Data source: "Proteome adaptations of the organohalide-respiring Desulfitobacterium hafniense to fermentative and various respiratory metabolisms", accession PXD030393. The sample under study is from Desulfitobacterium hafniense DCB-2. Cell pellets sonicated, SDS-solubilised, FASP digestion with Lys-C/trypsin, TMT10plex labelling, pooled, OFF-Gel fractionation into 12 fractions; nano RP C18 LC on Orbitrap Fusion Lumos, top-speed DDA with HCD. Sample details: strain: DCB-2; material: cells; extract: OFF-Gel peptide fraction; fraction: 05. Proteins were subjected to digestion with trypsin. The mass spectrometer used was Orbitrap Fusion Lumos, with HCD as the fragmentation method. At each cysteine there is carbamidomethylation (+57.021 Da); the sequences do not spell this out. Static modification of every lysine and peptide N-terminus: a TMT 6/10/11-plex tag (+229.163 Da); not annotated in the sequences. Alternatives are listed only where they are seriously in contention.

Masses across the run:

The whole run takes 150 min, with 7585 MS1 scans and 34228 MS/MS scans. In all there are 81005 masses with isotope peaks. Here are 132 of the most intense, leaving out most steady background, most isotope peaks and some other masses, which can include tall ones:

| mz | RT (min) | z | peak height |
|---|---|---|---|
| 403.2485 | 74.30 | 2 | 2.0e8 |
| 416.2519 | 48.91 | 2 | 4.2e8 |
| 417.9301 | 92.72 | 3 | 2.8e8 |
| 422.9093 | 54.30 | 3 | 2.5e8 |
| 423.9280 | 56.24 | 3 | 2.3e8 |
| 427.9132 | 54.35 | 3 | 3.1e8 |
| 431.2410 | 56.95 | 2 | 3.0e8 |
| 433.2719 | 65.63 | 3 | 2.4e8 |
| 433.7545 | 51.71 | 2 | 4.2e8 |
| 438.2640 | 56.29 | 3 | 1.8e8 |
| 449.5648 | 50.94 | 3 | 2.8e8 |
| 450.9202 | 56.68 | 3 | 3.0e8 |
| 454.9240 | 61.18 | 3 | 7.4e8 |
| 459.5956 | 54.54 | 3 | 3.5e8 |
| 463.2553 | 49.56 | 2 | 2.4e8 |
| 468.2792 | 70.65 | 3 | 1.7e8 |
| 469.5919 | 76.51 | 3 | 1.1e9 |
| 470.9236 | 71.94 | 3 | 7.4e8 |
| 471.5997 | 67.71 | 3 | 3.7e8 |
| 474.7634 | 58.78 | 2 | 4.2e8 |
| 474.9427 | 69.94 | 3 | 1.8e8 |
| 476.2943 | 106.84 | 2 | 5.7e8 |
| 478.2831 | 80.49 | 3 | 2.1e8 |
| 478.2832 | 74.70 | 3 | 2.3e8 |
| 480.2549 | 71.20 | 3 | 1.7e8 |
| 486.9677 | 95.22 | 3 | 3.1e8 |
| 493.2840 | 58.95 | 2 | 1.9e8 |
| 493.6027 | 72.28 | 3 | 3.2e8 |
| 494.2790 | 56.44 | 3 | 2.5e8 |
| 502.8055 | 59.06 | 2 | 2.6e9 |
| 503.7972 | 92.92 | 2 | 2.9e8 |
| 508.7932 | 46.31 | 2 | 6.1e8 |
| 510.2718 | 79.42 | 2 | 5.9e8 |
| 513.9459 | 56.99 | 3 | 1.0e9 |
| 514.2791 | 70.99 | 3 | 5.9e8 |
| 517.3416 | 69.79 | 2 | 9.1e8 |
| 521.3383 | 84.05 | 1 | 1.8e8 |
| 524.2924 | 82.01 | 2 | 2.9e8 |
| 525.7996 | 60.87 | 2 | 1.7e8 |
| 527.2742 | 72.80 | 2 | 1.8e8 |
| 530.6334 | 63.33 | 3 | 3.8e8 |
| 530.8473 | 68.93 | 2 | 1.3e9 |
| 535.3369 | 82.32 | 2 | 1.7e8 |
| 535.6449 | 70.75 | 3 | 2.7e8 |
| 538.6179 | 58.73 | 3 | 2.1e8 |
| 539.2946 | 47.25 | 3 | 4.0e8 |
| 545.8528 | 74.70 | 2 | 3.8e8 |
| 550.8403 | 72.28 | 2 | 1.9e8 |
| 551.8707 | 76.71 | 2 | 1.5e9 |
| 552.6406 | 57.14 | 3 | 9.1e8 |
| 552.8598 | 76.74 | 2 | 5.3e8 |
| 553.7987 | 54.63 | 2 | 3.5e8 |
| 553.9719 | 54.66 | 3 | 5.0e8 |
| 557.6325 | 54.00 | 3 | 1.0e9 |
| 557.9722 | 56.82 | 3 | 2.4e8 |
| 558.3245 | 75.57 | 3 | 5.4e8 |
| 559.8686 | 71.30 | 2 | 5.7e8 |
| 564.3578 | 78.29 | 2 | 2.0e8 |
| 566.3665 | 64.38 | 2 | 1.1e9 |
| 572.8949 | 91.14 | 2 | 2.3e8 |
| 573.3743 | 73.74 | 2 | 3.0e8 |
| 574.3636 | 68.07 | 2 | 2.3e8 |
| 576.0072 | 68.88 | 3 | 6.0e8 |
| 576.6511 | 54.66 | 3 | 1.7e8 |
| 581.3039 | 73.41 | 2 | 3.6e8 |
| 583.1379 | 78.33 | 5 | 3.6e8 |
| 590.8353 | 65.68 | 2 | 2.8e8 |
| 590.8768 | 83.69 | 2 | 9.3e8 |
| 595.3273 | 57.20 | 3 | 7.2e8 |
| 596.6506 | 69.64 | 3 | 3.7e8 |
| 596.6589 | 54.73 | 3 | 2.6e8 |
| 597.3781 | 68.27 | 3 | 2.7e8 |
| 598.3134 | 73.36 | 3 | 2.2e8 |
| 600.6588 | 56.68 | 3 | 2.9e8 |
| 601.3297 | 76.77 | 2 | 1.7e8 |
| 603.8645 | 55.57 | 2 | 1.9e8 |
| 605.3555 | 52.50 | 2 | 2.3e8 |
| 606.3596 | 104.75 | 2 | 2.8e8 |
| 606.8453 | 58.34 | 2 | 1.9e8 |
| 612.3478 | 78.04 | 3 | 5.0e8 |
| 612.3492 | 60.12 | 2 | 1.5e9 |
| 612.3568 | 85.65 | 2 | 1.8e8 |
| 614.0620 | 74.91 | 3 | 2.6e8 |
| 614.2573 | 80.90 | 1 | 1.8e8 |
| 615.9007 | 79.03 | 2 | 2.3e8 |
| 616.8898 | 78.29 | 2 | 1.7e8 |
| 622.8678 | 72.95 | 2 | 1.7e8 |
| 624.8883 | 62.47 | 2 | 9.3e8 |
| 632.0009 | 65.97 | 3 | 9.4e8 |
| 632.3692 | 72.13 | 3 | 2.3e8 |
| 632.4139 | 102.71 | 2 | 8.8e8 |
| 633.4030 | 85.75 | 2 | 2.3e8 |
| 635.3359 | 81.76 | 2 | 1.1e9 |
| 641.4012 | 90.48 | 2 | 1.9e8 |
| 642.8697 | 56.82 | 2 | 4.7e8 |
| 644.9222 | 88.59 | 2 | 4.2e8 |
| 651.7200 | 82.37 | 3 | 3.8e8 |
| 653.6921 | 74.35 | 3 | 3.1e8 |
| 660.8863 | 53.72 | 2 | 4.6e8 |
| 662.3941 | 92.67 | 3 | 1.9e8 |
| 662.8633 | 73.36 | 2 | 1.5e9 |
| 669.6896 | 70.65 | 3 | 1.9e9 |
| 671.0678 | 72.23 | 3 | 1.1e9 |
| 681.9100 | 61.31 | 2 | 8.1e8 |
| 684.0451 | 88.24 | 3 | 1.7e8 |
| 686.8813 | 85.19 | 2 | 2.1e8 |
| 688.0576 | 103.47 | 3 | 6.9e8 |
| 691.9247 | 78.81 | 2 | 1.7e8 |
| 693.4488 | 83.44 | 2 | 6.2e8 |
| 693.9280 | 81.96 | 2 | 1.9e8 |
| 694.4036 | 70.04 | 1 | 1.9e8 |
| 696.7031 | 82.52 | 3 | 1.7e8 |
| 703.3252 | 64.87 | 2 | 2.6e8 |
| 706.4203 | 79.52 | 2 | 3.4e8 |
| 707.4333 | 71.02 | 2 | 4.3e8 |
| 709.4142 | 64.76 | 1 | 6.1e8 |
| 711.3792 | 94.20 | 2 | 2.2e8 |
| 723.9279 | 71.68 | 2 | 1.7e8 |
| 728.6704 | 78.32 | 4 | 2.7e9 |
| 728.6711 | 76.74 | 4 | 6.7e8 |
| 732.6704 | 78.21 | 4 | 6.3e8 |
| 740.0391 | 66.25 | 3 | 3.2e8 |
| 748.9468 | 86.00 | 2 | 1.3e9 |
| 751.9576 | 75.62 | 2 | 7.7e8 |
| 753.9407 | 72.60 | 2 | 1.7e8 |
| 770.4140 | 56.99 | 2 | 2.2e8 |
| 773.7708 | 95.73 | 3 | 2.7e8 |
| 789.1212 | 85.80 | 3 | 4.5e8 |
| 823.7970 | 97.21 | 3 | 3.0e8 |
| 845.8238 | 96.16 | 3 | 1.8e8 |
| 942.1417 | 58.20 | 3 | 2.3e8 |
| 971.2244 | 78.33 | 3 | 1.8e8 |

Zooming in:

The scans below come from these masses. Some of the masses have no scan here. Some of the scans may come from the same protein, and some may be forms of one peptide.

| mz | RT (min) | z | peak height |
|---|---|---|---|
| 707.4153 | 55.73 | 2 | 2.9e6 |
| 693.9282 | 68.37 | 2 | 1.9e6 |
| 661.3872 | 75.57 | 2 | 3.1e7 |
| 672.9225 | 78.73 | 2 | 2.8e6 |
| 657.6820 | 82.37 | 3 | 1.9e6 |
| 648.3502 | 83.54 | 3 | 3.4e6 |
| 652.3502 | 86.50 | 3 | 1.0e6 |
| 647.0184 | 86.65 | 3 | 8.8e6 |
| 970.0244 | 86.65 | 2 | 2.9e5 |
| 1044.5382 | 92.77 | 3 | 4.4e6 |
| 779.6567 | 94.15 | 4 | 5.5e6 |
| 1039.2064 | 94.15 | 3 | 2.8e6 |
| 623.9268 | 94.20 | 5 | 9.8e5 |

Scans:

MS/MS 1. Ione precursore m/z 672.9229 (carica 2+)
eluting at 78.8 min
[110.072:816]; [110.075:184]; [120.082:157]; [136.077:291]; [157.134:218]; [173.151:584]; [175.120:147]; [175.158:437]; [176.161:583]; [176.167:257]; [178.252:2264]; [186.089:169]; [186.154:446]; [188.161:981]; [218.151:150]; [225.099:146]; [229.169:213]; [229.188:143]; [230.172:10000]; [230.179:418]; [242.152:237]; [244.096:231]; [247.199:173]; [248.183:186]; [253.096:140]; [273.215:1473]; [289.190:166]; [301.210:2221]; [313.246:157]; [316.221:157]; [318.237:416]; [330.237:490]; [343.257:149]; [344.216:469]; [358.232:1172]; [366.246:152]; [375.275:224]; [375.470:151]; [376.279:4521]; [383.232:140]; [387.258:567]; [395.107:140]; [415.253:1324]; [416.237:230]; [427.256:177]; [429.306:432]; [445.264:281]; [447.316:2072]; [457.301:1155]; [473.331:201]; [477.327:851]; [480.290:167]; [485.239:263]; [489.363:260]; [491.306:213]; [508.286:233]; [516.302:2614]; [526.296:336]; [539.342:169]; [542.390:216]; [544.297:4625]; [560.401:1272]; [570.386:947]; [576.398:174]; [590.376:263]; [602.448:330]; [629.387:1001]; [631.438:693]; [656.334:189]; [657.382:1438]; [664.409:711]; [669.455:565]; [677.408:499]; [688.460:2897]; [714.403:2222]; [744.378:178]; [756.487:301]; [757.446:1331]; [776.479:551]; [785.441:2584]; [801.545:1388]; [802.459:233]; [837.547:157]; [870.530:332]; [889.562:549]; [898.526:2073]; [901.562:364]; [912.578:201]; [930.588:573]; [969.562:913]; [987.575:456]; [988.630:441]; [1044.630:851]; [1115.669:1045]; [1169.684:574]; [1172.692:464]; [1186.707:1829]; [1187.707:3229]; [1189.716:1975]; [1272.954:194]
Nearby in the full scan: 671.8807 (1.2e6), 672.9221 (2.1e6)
Fragment ions:
376.279: y_1
447.316: y_2
560.401: y_3
631.438: y_4
316.221: y_4++
688.460: y_5
801.545: y_6
930.588: y_7
1044.630: y_8
301.210: b_1
415.253: b_2
544.297: b_3
657.382: b_4
714.403: b_5
785.441: b_6
898.526: b_7
969.562: b_8
429.306: y_2-H2O
542.390: y_3-H2O
912.578: y_7-H2O
273.215: a_1
387.258: a_2
516.302: a_3
629.387: a_4
757.446: a_6
870.530: a_7
664.409: precursor-NH3++
242.152: internal-IGA
244.096: internal-NE
230.172: tag ion
Ranked matches: {"ANEIGALAK": "99%"}

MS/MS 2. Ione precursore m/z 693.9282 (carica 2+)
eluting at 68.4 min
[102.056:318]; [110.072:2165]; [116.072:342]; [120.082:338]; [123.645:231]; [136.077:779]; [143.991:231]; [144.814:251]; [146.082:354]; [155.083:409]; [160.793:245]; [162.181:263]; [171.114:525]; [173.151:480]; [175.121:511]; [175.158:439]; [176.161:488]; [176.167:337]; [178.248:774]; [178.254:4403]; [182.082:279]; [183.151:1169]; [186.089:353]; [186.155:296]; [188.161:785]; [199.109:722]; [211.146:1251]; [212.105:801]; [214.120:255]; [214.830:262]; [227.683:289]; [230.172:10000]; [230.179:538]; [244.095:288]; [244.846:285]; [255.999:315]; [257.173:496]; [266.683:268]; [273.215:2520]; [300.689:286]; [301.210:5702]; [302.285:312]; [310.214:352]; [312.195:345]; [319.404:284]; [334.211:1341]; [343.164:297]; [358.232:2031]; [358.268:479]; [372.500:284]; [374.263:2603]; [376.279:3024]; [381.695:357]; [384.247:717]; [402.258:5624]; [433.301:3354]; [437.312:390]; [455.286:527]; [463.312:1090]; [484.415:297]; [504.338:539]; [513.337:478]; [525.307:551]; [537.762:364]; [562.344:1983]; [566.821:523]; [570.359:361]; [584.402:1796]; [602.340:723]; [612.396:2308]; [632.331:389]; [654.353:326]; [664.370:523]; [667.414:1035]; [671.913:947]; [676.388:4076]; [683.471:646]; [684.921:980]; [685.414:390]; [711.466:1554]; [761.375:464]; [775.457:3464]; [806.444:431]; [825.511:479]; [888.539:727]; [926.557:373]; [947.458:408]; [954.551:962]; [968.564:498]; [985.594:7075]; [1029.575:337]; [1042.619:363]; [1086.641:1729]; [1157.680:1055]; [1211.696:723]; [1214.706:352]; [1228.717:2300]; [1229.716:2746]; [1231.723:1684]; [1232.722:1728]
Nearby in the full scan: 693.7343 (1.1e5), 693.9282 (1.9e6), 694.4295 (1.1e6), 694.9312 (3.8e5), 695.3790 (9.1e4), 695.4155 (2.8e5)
Fragment ions:
376.279: y_1
433.301: y_2
562.344: y_3
676.388: y_4
775.457: y_5
888.539: y_6
985.594: y_7
1086.641: y_8
301.210: b_1
402.258: b_2
612.396: b_4
711.466: b_5
825.511: b_6
954.551: b_7
358.268: y_1-H2O
968.564: y_7-NH3
384.247: b_2-H2O
273.215: a_1
374.263: a_2
584.402: a_4
683.471: a_5
926.557: a_7
684.921: precursor-H2O++
685.414: precursor-NH3++
171.114: internal-TP-CO
183.151: internal-PI-CO
199.109: internal-TP
211.146: internal-PI
214.120: internal-VN
244.095: internal-NE
310.214: internal-PIV
312.195: internal-TPI
343.164: internal-VNE
102.056: Imm-E
230.172: tag ion
Ranked matches: {"ATPIVNEGK": "99%"}

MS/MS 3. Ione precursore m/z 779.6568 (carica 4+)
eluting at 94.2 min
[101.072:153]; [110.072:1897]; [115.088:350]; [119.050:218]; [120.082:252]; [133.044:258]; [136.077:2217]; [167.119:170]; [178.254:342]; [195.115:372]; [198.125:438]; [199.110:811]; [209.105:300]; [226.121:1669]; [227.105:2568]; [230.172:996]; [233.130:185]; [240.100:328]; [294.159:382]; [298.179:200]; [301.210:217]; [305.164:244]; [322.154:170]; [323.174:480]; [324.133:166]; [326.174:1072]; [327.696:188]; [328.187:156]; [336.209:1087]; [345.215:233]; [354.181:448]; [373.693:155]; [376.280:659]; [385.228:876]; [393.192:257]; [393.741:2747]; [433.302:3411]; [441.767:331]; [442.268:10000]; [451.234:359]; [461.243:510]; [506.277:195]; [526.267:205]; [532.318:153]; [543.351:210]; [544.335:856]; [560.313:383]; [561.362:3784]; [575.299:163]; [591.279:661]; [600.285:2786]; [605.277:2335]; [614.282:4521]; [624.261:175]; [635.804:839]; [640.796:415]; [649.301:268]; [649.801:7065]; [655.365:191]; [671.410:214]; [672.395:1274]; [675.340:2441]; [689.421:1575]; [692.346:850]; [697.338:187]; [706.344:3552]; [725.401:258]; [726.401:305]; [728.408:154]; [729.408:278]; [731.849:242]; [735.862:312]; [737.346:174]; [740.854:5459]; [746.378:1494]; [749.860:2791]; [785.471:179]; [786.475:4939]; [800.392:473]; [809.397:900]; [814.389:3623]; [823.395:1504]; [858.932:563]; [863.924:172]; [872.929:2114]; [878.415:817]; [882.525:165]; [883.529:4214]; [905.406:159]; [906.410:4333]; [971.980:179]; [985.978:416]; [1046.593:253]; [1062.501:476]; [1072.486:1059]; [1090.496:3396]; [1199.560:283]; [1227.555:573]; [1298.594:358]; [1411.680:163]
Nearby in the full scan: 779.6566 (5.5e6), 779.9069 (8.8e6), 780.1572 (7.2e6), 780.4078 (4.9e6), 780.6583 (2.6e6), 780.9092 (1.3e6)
Fragment ions:
376.280: y_1
433.302: y_2
561.362: y_3
689.421: y_4
345.215: y_4++
786.475: y_5
393.741: y_5++
883.529: y_6
442.268: y_6++
1046.593: y_7
301.210: b_1
461.243: b_2
560.313: b_3
675.340: b_4
746.378: b_5
906.410: b_6
1090.496: b_8
1227.555: b_9
614.282: b_9++
1298.594: b_10
649.801: b_10++
1411.680: b_11
706.344: b_11++
749.860: b_12++
823.395: b_13++
872.929: b_14++
985.978: b_16++
543.351: y_3-H2O
544.335: y_3-NH3
671.410: y_4-H2O
672.395: y_4-NH3
385.228: y_5-NH3++
1072.486: b_8-H2O
605.277: b_9-H2O++
640.796: b_10-H2O++
697.338: b_11-H2O++
740.854: b_12-H2O++
814.389: b_13-H2O++
863.924: b_14-H2O++
532.318: a_3
878.415: a_6
1062.501: a_8
1199.560: a_9
167.119: internal-PP-CO
195.115: internal-PP
198.125: internal-PQ-CO
199.110: internal-PE-CO
209.105: internal-HA
226.121: internal-PQ
227.105: internal-PE
322.154: internal-PSH
323.174: internal-PPQ
326.174: internal-VPE
354.181: internal-PQQ
393.192: internal-PSHA
451.234: internal-PPQQ
506.277: internal-PSHAI
101.072: Imm-Q
110.072: Imm-H
120.082: Imm-F
133.044: Imm-C(cam)
136.077: Imm-Y
230.172: tag ion
Ranked matches: {"ACVDACPSHAISFVPEVYPPQQGK": "99%"}

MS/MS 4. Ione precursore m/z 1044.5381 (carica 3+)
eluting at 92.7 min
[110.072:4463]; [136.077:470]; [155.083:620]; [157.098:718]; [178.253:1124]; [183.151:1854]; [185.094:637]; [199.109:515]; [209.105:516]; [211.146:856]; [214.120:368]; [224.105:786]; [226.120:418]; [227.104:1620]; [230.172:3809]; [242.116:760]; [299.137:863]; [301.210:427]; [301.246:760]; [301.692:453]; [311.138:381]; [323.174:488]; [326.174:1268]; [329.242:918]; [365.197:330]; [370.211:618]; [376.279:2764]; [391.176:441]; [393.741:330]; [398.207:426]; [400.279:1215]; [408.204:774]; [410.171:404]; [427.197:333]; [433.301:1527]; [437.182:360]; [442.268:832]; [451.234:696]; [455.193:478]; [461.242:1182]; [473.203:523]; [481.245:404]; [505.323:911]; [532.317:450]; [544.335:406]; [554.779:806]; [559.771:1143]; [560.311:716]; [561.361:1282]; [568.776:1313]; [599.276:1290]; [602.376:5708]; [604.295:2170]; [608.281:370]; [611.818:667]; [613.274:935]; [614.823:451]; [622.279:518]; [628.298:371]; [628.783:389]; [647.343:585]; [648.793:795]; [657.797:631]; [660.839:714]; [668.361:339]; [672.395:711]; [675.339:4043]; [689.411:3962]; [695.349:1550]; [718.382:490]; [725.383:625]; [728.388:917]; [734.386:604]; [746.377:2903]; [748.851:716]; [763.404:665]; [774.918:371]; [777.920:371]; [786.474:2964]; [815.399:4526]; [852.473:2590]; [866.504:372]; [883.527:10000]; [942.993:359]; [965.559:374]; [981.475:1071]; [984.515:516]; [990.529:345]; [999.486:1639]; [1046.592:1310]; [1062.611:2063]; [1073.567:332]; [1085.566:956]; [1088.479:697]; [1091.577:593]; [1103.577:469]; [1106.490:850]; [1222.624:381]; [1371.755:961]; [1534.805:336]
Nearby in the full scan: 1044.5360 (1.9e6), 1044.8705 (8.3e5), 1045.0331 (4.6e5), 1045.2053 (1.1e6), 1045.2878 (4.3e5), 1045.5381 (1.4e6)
Relative to scan 3, the neutral mass is about 15.99 Da heavier. The peaks in common include that scan's y_1, y_2, y_3, y_5, y_5++, y_6, y_6++ and y_7. Shifted by that mass, divided by the ion's charge: scan 3's b_8 to 1106.490, b_9++ to 622.279, b_10++ to 657.797.
Fragment ions:
376.279: y_1
433.301: y_2
561.361: y_3
786.474: y_5
393.741: y_5++
883.527: y_6
442.268: y_6++
1046.592: y_7
1371.755: y_10
301.210: b_1
461.242: b_2
560.311: b_3
675.339: b_4
746.377: b_5
1106.490: b_8
622.279: b_9++
657.797: b_10++
544.335: y_3-NH3
672.395: y_4-NH3
866.504: y_6-NH3
1088.479: b_8-H2O
613.274: b_9-H2O++
648.793: b_10-H2O++
748.851: b_12-H2O++
532.317: a_3
647.343: a_4
718.382: a_5
199.109: internal-PE-CO
209.105: internal-HA
226.120: internal-PQ
227.104: internal-PE
323.174: internal-PPQ
326.174: internal-VPE
451.234: internal-PPQQ
110.072: Imm-H
136.077: Imm-Y
230.172: tag ion
Ranked matches: {"ACVDACP(ox)SHAISFVPEVYPPQQGK": "75%", "none of these": "25%"}

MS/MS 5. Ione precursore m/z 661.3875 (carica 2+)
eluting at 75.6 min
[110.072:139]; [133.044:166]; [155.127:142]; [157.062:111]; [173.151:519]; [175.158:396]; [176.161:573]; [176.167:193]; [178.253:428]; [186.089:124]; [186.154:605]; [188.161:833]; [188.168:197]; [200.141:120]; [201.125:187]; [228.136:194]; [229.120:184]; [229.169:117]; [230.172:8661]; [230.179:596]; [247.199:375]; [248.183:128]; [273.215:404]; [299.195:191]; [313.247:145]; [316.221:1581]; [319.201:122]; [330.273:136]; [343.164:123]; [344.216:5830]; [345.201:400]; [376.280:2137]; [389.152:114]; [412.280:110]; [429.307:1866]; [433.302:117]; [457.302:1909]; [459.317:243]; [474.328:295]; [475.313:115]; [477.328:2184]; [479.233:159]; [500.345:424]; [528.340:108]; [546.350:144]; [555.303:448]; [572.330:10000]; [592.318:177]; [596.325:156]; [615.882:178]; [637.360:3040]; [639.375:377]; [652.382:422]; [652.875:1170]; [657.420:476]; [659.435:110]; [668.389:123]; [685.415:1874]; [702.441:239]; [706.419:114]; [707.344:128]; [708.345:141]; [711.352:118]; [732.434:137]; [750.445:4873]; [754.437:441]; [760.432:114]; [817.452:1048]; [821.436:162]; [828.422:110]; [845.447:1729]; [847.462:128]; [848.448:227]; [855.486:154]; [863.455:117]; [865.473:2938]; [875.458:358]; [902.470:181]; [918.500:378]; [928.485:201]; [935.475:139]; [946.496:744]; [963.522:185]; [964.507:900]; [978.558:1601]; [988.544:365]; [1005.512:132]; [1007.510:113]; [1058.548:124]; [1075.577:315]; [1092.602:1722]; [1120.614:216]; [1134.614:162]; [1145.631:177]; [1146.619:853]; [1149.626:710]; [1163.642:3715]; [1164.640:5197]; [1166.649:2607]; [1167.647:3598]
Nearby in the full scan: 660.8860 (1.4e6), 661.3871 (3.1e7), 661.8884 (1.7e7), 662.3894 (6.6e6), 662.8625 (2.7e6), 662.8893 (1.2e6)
Fragment ions:
376.280: y_1
477.328: y_2
637.360: y_3
750.445: y_4
865.473: y_5
978.558: y_6
344.216: b_1
457.302: b_2
572.330: b_3
685.415: b_4
845.447: b_5
946.496: b_6
459.317: y_2-H2O
732.434: y_4-H2O
847.462: y_5-H2O
848.448: y_5-NH3
555.303: b_3-NH3
668.389: b_4-NH3
828.422: b_5-NH3
928.485: b_6-H2O
316.221: a_1
429.307: a_2
657.420: a_4
817.452: a_5
918.500: a_6
652.382: precursor-H2O++
652.875: precursor-NH3++
201.125: internal-ID-CO
229.120: internal-ID
389.152: internal-DLC
133.044: Imm-C(cam)
230.172: tag ion
Ranked matches: {"NIDLCTK": "99%"}

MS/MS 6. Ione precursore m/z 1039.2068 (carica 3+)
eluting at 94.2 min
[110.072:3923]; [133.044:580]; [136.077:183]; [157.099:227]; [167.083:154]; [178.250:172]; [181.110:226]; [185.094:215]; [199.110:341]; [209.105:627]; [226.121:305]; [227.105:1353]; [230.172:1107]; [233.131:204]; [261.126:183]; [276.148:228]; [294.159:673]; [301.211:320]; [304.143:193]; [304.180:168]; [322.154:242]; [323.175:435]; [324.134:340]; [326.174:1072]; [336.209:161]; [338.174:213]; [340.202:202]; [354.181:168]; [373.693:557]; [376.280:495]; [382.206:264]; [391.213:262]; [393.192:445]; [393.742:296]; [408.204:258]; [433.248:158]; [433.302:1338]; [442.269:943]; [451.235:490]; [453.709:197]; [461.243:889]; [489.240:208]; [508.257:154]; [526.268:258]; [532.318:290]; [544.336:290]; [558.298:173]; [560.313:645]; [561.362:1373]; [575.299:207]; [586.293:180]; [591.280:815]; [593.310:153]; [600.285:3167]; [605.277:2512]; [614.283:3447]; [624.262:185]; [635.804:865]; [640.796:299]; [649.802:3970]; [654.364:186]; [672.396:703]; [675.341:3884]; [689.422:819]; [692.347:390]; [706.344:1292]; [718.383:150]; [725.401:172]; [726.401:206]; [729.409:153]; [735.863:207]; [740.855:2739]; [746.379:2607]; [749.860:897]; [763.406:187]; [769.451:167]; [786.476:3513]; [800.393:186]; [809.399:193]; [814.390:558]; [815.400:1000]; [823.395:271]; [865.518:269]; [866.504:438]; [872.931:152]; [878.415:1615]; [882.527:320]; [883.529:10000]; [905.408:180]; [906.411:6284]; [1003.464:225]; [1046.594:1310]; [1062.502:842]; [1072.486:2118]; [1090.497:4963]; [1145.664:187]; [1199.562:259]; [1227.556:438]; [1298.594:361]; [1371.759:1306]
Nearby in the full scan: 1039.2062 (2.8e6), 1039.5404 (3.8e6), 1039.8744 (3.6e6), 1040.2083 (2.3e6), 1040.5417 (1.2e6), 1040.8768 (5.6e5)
The same neutral mass as scan 3, in a different charge state and at about the same time. Shared peaks include scan 3's y_2, y_3, y_4, y_5, y_5++, y_6, y_6++ and y_7.
Fragment ions:
376.280: y_1
433.302: y_2
561.362: y_3
689.422: y_4
786.476: y_5
393.742: y_5++
883.529: y_6
442.269: y_6++
1046.594: y_7
1145.664: y_8
1371.759: y_10
301.211: b_1
461.243: b_2
560.313: b_3
675.341: b_4
746.379: b_5
906.411: b_6
1003.464: b_7
1090.497: b_8
1227.556: b_9
614.283: b_9++
1298.594: b_10
649.802: b_10++
706.344: b_11++
749.860: b_12++
823.395: b_13++
872.931: b_14++
544.336: y_3-NH3
672.396: y_4-NH3
769.451: y_5-NH3
866.504: y_6-NH3
1072.486: b_8-H2O
605.277: b_9-H2O++
640.796: b_10-H2O++
740.855: b_12-H2O++
814.390: b_13-H2O++
433.248: a_2
532.318: a_3
718.383: a_5
878.415: a_6
1062.502: a_8
1199.562: a_9
157.099: internal-PS-CO
167.083: internal-PS-H2O
181.110: internal-HA-CO
185.094: internal-PS
199.110: internal-PE-CO
209.105: internal-HA
226.121: internal-PQ
227.105: internal-PE
233.131: internal-YP-CO
261.126: internal-YP
304.143: internal-PSH-H2O
322.154: internal-PSH
323.175: internal-PPQ
326.174: internal-VPE
354.181: internal-PQQ
393.192: internal-PSHA
451.235: internal-PPQQ
489.240: internal-PEVY
508.257: internal-PPQQG
586.293: internal-PEVYP
593.310: internal-PSHAIS
110.072: Imm-H
133.044: Imm-C(cam)
136.077: Imm-Y
230.172: tag ion
Ranked matches: {"ACVDACPSHAISFVPEVYPPQQGK": "99%"}

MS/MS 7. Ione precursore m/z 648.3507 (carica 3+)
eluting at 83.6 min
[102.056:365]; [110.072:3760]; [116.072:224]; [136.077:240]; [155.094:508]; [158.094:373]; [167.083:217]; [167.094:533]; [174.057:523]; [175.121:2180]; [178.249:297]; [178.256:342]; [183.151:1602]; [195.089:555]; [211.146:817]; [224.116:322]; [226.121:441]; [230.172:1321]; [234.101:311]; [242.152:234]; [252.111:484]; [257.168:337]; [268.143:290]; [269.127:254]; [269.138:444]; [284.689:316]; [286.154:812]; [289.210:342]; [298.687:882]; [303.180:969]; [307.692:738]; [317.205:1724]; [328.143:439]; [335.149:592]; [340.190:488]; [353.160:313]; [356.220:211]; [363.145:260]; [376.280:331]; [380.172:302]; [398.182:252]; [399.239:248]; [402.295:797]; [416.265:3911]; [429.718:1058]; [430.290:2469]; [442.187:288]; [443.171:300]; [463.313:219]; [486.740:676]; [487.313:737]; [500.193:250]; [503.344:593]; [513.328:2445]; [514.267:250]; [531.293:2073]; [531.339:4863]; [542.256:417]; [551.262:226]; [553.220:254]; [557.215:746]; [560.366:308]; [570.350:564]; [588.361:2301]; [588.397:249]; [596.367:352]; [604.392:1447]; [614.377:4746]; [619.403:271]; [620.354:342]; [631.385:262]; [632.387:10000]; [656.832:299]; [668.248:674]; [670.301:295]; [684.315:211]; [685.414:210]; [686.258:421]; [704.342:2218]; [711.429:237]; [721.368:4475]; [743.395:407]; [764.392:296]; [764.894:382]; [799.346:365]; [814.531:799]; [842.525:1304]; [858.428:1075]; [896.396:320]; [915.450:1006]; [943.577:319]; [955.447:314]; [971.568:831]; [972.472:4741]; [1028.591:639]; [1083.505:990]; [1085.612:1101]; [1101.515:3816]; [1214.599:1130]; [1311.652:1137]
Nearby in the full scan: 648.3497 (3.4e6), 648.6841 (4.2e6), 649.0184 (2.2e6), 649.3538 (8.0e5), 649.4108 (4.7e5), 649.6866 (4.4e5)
Fragment ions:
175.121: y_1
303.180: y_2
416.265: y_3
531.293: y_4
721.368: y_5
858.428: y_6
429.718: y_6++
915.450: y_7
972.472: y_8
486.740: y_8++
1101.515: y_9
551.262: y_9++
1214.599: y_10
1311.652: y_11
317.205: b_1
430.290: b_2
531.339: b_3
632.387: b_4
842.525: b_6
971.568: b_7
1028.591: b_8
1085.612: b_9
764.392: b_12++
158.094: y_1-NH3
286.154: y_2-NH3
399.239: y_3-NH3
514.267: y_4-NH3
704.342: y_5-NH3
955.447: y_8-NH3
1083.505: y_9-H2O
542.256: y_9-H2O++
513.328: b_3-H2O
614.377: b_4-H2O
711.429: b_5-H2O
289.210: a_1
402.295: a_2
503.344: a_3
604.392: a_4
814.531: a_6
943.577: a_7
167.094: internal-GH-CO
183.151: internal-PL-CO
195.089: internal-GH
211.146: internal-PL
242.152: internal-IQ
252.111: internal-GGH
328.143: internal-HW(kyn)
340.190: internal-PLE
442.187: internal-GGHW(kyn)
443.171: internal-HW(kyn)D
500.193: internal-GHW(kyn)D
102.056: Imm-E
110.072: Imm-H
230.172: tag ion
764.894: b_12++ iso1
Ranked matches: {"SLTTPLEGGHW(kyn)DIQR": "90%"}

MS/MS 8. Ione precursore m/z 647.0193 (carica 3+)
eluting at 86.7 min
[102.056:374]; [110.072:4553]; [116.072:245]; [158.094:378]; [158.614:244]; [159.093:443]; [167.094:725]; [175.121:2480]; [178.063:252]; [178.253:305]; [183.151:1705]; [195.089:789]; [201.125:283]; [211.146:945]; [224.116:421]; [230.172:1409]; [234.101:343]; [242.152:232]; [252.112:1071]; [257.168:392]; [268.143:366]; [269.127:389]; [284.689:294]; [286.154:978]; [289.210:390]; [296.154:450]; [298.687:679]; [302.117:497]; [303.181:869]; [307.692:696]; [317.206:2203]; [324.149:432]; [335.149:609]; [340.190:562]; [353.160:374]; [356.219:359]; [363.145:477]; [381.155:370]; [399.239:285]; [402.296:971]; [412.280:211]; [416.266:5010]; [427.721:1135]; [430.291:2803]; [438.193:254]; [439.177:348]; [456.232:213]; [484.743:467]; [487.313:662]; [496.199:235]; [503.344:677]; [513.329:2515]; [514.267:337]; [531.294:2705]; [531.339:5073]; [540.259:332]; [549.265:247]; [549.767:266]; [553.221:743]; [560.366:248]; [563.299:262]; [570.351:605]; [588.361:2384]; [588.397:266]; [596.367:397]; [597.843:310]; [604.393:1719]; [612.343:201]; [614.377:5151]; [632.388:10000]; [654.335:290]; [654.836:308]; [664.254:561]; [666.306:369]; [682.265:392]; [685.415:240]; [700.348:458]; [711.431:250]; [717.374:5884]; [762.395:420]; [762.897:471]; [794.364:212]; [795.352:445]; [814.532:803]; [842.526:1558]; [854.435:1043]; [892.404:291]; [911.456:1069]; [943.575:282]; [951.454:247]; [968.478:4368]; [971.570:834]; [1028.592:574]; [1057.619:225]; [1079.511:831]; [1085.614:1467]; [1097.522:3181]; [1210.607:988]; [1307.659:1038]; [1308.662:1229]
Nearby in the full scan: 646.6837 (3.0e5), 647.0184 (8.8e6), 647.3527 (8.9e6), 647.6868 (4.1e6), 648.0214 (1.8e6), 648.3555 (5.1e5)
Relative to scan 7, this peptide measures about 3.99 Da lighter. The peaks in common include that scan's b_6, b_7, b_8, b_9, y_1, y_2, y_3 and y_4. Shifted by that mass, divided by the ion's charge: that scan's b_12++ to 762.395, y_5 to 717.374, y_6 to 854.435, y_6++ to 427.721, y_7 to 911.456.
Fragment ions:
175.121: y_1
303.181: y_2
416.266: y_3
531.294: y_4
717.374: y_5
854.435: y_6
427.721: y_6++
911.456: y_7
456.232: y_7++
968.478: y_8
484.743: y_8++
1097.522: y_9
549.265: y_9++
1210.607: y_10
1307.659: y_11
654.335: y_11++
317.206: b_1
430.291: b_2
531.339: b_3
632.388: b_4
842.526: b_6
971.570: b_7
1028.592: b_8
1085.614: b_9
762.395: b_12++
158.094: y_1-NH3
286.154: y_2-NH3
399.239: y_3-NH3
514.267: y_4-NH3
700.348: y_5-NH3
951.454: y_8-NH3
1079.511: y_9-H2O
540.259: y_9-H2O++
412.280: b_2-H2O
513.329: b_3-H2O
614.377: b_4-H2O
711.431: b_5-H2O
289.210: a_1
402.296: a_2
503.344: a_3
604.393: a_4
814.532: a_6
943.575: a_7
1057.619: a_9
167.094: internal-GH-CO
183.151: internal-PL-CO
195.089: internal-GH
211.146: internal-PL
242.152: internal-IQ
252.112: internal-GGH
296.154: internal-HW-CO
302.117: internal-WD
324.149: internal-HW
340.190: internal-PLE
381.155: internal-EGGH
438.193: internal-GGHW
439.177: internal-HWD
496.199: internal-GHWD
102.056: Imm-E
110.072: Imm-H
159.093: Imm-W
230.172: tag ion
549.767: y_9++ iso1
654.836: y_11++ iso1
762.897: b_12++ iso1
1308.662: y_11 iso1
Ranked matches: {"SLTTPLEGGHWDIQR": "99%"}

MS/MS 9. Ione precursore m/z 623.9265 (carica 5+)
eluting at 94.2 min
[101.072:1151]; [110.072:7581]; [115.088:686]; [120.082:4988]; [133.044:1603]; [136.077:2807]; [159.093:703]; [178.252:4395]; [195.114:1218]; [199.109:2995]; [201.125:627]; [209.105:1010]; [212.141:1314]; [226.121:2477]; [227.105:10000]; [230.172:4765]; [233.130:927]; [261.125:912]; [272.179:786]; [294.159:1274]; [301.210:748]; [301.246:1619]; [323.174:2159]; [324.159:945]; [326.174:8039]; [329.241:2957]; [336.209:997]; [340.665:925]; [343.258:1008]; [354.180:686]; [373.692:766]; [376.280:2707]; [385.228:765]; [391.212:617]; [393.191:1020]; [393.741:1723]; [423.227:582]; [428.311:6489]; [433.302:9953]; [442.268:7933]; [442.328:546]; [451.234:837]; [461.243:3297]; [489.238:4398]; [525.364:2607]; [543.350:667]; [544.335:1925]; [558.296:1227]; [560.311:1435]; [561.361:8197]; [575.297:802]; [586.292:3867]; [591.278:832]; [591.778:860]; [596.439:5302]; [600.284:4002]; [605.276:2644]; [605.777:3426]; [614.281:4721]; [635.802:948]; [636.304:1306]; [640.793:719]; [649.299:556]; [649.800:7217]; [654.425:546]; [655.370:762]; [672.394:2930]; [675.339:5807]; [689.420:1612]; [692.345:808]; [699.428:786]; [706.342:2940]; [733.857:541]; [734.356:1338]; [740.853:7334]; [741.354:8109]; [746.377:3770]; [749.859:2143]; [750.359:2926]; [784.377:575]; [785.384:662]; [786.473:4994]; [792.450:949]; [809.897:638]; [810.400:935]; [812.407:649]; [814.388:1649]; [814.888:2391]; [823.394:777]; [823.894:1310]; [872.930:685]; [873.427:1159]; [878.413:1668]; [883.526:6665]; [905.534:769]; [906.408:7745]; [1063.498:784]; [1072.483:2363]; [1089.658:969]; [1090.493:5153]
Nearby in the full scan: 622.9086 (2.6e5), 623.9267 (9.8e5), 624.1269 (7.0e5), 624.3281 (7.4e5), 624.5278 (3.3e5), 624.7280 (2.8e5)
Same neutral mass as scan 3, in a different charge state and at about the same time. The peaks in common include that scan's y_1, y_2, y_3, y_4, y_5, y_5++, y_6 and y_6++.
Fragment ions:
376.280: y_1
433.302: y_2
561.361: y_3
689.420: y_4
786.473: y_5
393.741: y_5++
883.526: y_6
442.268: y_6++
301.210: b_1
461.243: b_2
560.311: b_3
675.339: b_4
746.377: b_5
906.408: b_6
1090.493: b_8
614.281: b_9++
649.800: b_10++
706.342: b_11++
749.859: b_12++
823.394: b_13++
872.930: b_14++
543.350: y_3-H2O
544.335: y_3-NH3
672.394: y_4-NH3
385.228: y_5-NH3++
1072.483: b_8-H2O
605.276: b_9-H2O++
640.793: b_10-H2O++
740.853: b_12-H2O++
814.388: b_13-H2O++
878.413: a_6
195.114: internal-PP
199.109: internal-PE-CO
201.125: internal-IS
209.105: internal-HA
226.121: internal-PQ
227.105: internal-PE
233.130: internal-YP-CO
261.125: internal-YP
323.174: internal-PPQ
326.174: internal-VPE
354.180: internal-PQQ
393.191: internal-PSHA
451.234: internal-PPQQ
489.238: internal-PEVY
586.292: internal-PEVYP
101.072: Imm-Q
110.072: Imm-H
120.082: Imm-F
133.044: Imm-C(cam)
136.077: Imm-Y
230.172: tag ion
605.777: b_9-H2O++ iso1
741.354: b_12-H2O++ iso1
750.359: b_12++ iso1
814.888: b_13-H2O++ iso1
823.894: b_13++ iso1
873.427: b_14++ iso1
Ranked matches: {"ACVDACPSHAISFVPEVYPPQQGK": "99%"}

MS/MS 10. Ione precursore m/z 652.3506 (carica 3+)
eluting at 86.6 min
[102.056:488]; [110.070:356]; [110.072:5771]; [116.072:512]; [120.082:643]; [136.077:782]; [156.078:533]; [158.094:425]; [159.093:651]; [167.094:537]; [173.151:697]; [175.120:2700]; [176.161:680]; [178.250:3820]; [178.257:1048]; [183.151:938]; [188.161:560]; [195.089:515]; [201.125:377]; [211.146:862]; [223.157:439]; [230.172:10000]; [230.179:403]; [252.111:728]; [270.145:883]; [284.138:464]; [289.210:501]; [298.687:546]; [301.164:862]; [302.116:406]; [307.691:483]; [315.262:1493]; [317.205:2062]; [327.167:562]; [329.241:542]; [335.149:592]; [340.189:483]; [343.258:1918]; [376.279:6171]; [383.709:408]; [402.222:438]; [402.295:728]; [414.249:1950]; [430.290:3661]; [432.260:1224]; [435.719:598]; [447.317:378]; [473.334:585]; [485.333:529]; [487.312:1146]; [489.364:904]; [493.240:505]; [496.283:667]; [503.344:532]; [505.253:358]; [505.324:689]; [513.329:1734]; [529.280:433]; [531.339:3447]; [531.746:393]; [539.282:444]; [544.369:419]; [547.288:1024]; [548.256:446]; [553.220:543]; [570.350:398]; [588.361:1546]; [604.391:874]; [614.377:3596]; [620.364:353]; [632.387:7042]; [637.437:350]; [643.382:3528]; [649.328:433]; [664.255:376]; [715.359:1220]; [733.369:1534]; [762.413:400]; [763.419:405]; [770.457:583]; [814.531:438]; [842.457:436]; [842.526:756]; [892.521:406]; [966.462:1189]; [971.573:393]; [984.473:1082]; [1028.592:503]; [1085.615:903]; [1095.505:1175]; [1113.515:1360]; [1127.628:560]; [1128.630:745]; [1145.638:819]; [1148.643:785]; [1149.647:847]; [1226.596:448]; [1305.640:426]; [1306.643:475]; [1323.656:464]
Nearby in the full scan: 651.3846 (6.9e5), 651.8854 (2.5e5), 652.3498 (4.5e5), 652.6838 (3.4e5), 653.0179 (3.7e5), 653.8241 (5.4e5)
Fragment ions: no ion series assigned
Ranked matches: no peptide assigned

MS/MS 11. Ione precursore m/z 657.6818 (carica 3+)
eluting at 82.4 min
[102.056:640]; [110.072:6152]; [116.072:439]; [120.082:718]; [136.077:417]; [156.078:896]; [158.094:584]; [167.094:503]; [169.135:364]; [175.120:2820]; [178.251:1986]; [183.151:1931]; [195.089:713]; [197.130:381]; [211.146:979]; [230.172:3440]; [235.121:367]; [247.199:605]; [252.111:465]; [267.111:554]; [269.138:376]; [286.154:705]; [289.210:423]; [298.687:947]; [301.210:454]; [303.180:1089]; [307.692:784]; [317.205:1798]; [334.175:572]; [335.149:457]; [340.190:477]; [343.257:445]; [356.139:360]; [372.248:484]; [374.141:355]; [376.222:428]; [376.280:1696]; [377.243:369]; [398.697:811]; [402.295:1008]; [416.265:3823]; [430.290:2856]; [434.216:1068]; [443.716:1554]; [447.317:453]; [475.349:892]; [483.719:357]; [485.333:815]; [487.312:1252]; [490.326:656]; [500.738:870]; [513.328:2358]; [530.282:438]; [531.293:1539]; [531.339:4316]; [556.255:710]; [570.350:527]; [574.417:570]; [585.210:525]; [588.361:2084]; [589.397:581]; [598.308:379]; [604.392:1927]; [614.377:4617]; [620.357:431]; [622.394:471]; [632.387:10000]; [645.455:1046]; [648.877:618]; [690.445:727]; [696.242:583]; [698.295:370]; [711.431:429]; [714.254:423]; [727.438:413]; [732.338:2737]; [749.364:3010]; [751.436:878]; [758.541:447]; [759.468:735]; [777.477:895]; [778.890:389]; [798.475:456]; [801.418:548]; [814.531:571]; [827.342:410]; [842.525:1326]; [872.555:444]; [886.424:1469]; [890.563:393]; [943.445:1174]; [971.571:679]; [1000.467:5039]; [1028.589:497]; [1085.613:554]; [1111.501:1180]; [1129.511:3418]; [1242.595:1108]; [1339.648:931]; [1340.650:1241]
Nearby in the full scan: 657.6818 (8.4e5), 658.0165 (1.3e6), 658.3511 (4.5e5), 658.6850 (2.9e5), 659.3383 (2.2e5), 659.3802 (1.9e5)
Relative to scan 8, the neutral mass is about 31.99 Da heavier. Shared peaks include scan 8's b_6, b_7, b_8, b_9, y_1, y_2, y_3 and y_4. Moved by the same mass, divided by the ion's charge: scan 8's y_5 to 749.364, y_6 to 886.424, y_6++ to 443.716, y_7 to 943.445, y_8 to 1000.467.
Fragment ions:
175.120: y_1
303.180: y_2
416.265: y_3
531.293: y_4
749.364: y_5
886.424: y_6
443.716: y_6++
943.445: y_7
1000.467: y_8
500.738: y_8++
1129.511: y_9
1242.595: y_10
1339.648: y_11
317.205: b_1
430.290: b_2
531.339: b_3
632.387: b_4
842.525: b_6
971.571: b_7
1028.589: b_8
1085.613: b_9
158.094: y_1-NH3
286.154: y_2-NH3
732.338: y_5-NH3
1111.501: y_9-H2O
556.255: y_9-H2O++
513.328: b_3-H2O
614.377: b_4-H2O
711.431: b_5-H2O
289.210: a_1
402.295: a_2
604.392: a_4
814.531: a_6
167.094: internal-GH-CO
183.151: internal-PL-CO
195.089: internal-GH
211.146: internal-PL
252.111: internal-GGH
340.190: internal-PLE
356.139: internal-HW(diox)
102.056: Imm-E
110.072: Imm-H
230.172: tag ion
1340.650: y_11 iso1
Ranked matches: {"SLTTPLEGGHW(diox)DIQR": "90%"}

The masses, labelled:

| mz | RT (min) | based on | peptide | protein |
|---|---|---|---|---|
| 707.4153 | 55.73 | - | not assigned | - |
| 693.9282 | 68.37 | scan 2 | ATPIVNEGK | Methyl-accepting chemotaxis sensory transducer (B8FWP6) |
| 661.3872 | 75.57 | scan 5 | NIDLCTK | Rubrerythrin (B8FSQ7) |
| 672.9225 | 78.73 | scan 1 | ANEIGALAK | Methyl-accepting chemotaxis sensory transducer (B8FWP6) |
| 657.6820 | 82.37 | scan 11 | SLTTPLEGGHW(diox)DIQR | Membrane dipeptidase (B8G062) |
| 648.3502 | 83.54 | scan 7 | SLTTPLEGGHW(kyn)DIQR | Membrane dipeptidase (B8G062) |
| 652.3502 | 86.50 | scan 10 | not assigned | - |
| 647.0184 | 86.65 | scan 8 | SLTTPLEGGHWDIQR | Membrane dipeptidase (B8G062) |
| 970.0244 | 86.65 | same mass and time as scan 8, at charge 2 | SLTTPLEGGHWDIQR | Membrane dipeptidase (B8G062) |
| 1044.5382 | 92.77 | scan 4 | ACVDACP(ox)SHAISFVPEVYPPQQGK (uncertain) | Rubrerythrin (B8FSQ7), if the peptide is right |
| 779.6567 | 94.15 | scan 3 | ACVDACPSHAISFVPEVYPPQQGK | Rubrerythrin (B8FSQ7) |
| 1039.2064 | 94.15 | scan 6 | ACVDACPSHAISFVPEVYPPQQGK | Rubrerythrin (B8FSQ7) |
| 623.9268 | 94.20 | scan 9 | ACVDACPSHAISFVPEVYPPQQGK | Rubrerythrin (B8FSQ7) |

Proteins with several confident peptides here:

- Scans 1 and 2: 2 peptides of Methyl-accepting chemotaxis sensory transducer (Dhaf_4543, B8FWP6). These scans cover residues 151-159 and 336-344 of its 663 residues.
- Scans 3, 5, 6 and 9: 2 peptides of Rubrerythrin (Dhaf_2235, B8FSQ7). These scans cover residues 6-12 and 43-66 of its 392 residues. Scan 4 may belong here too.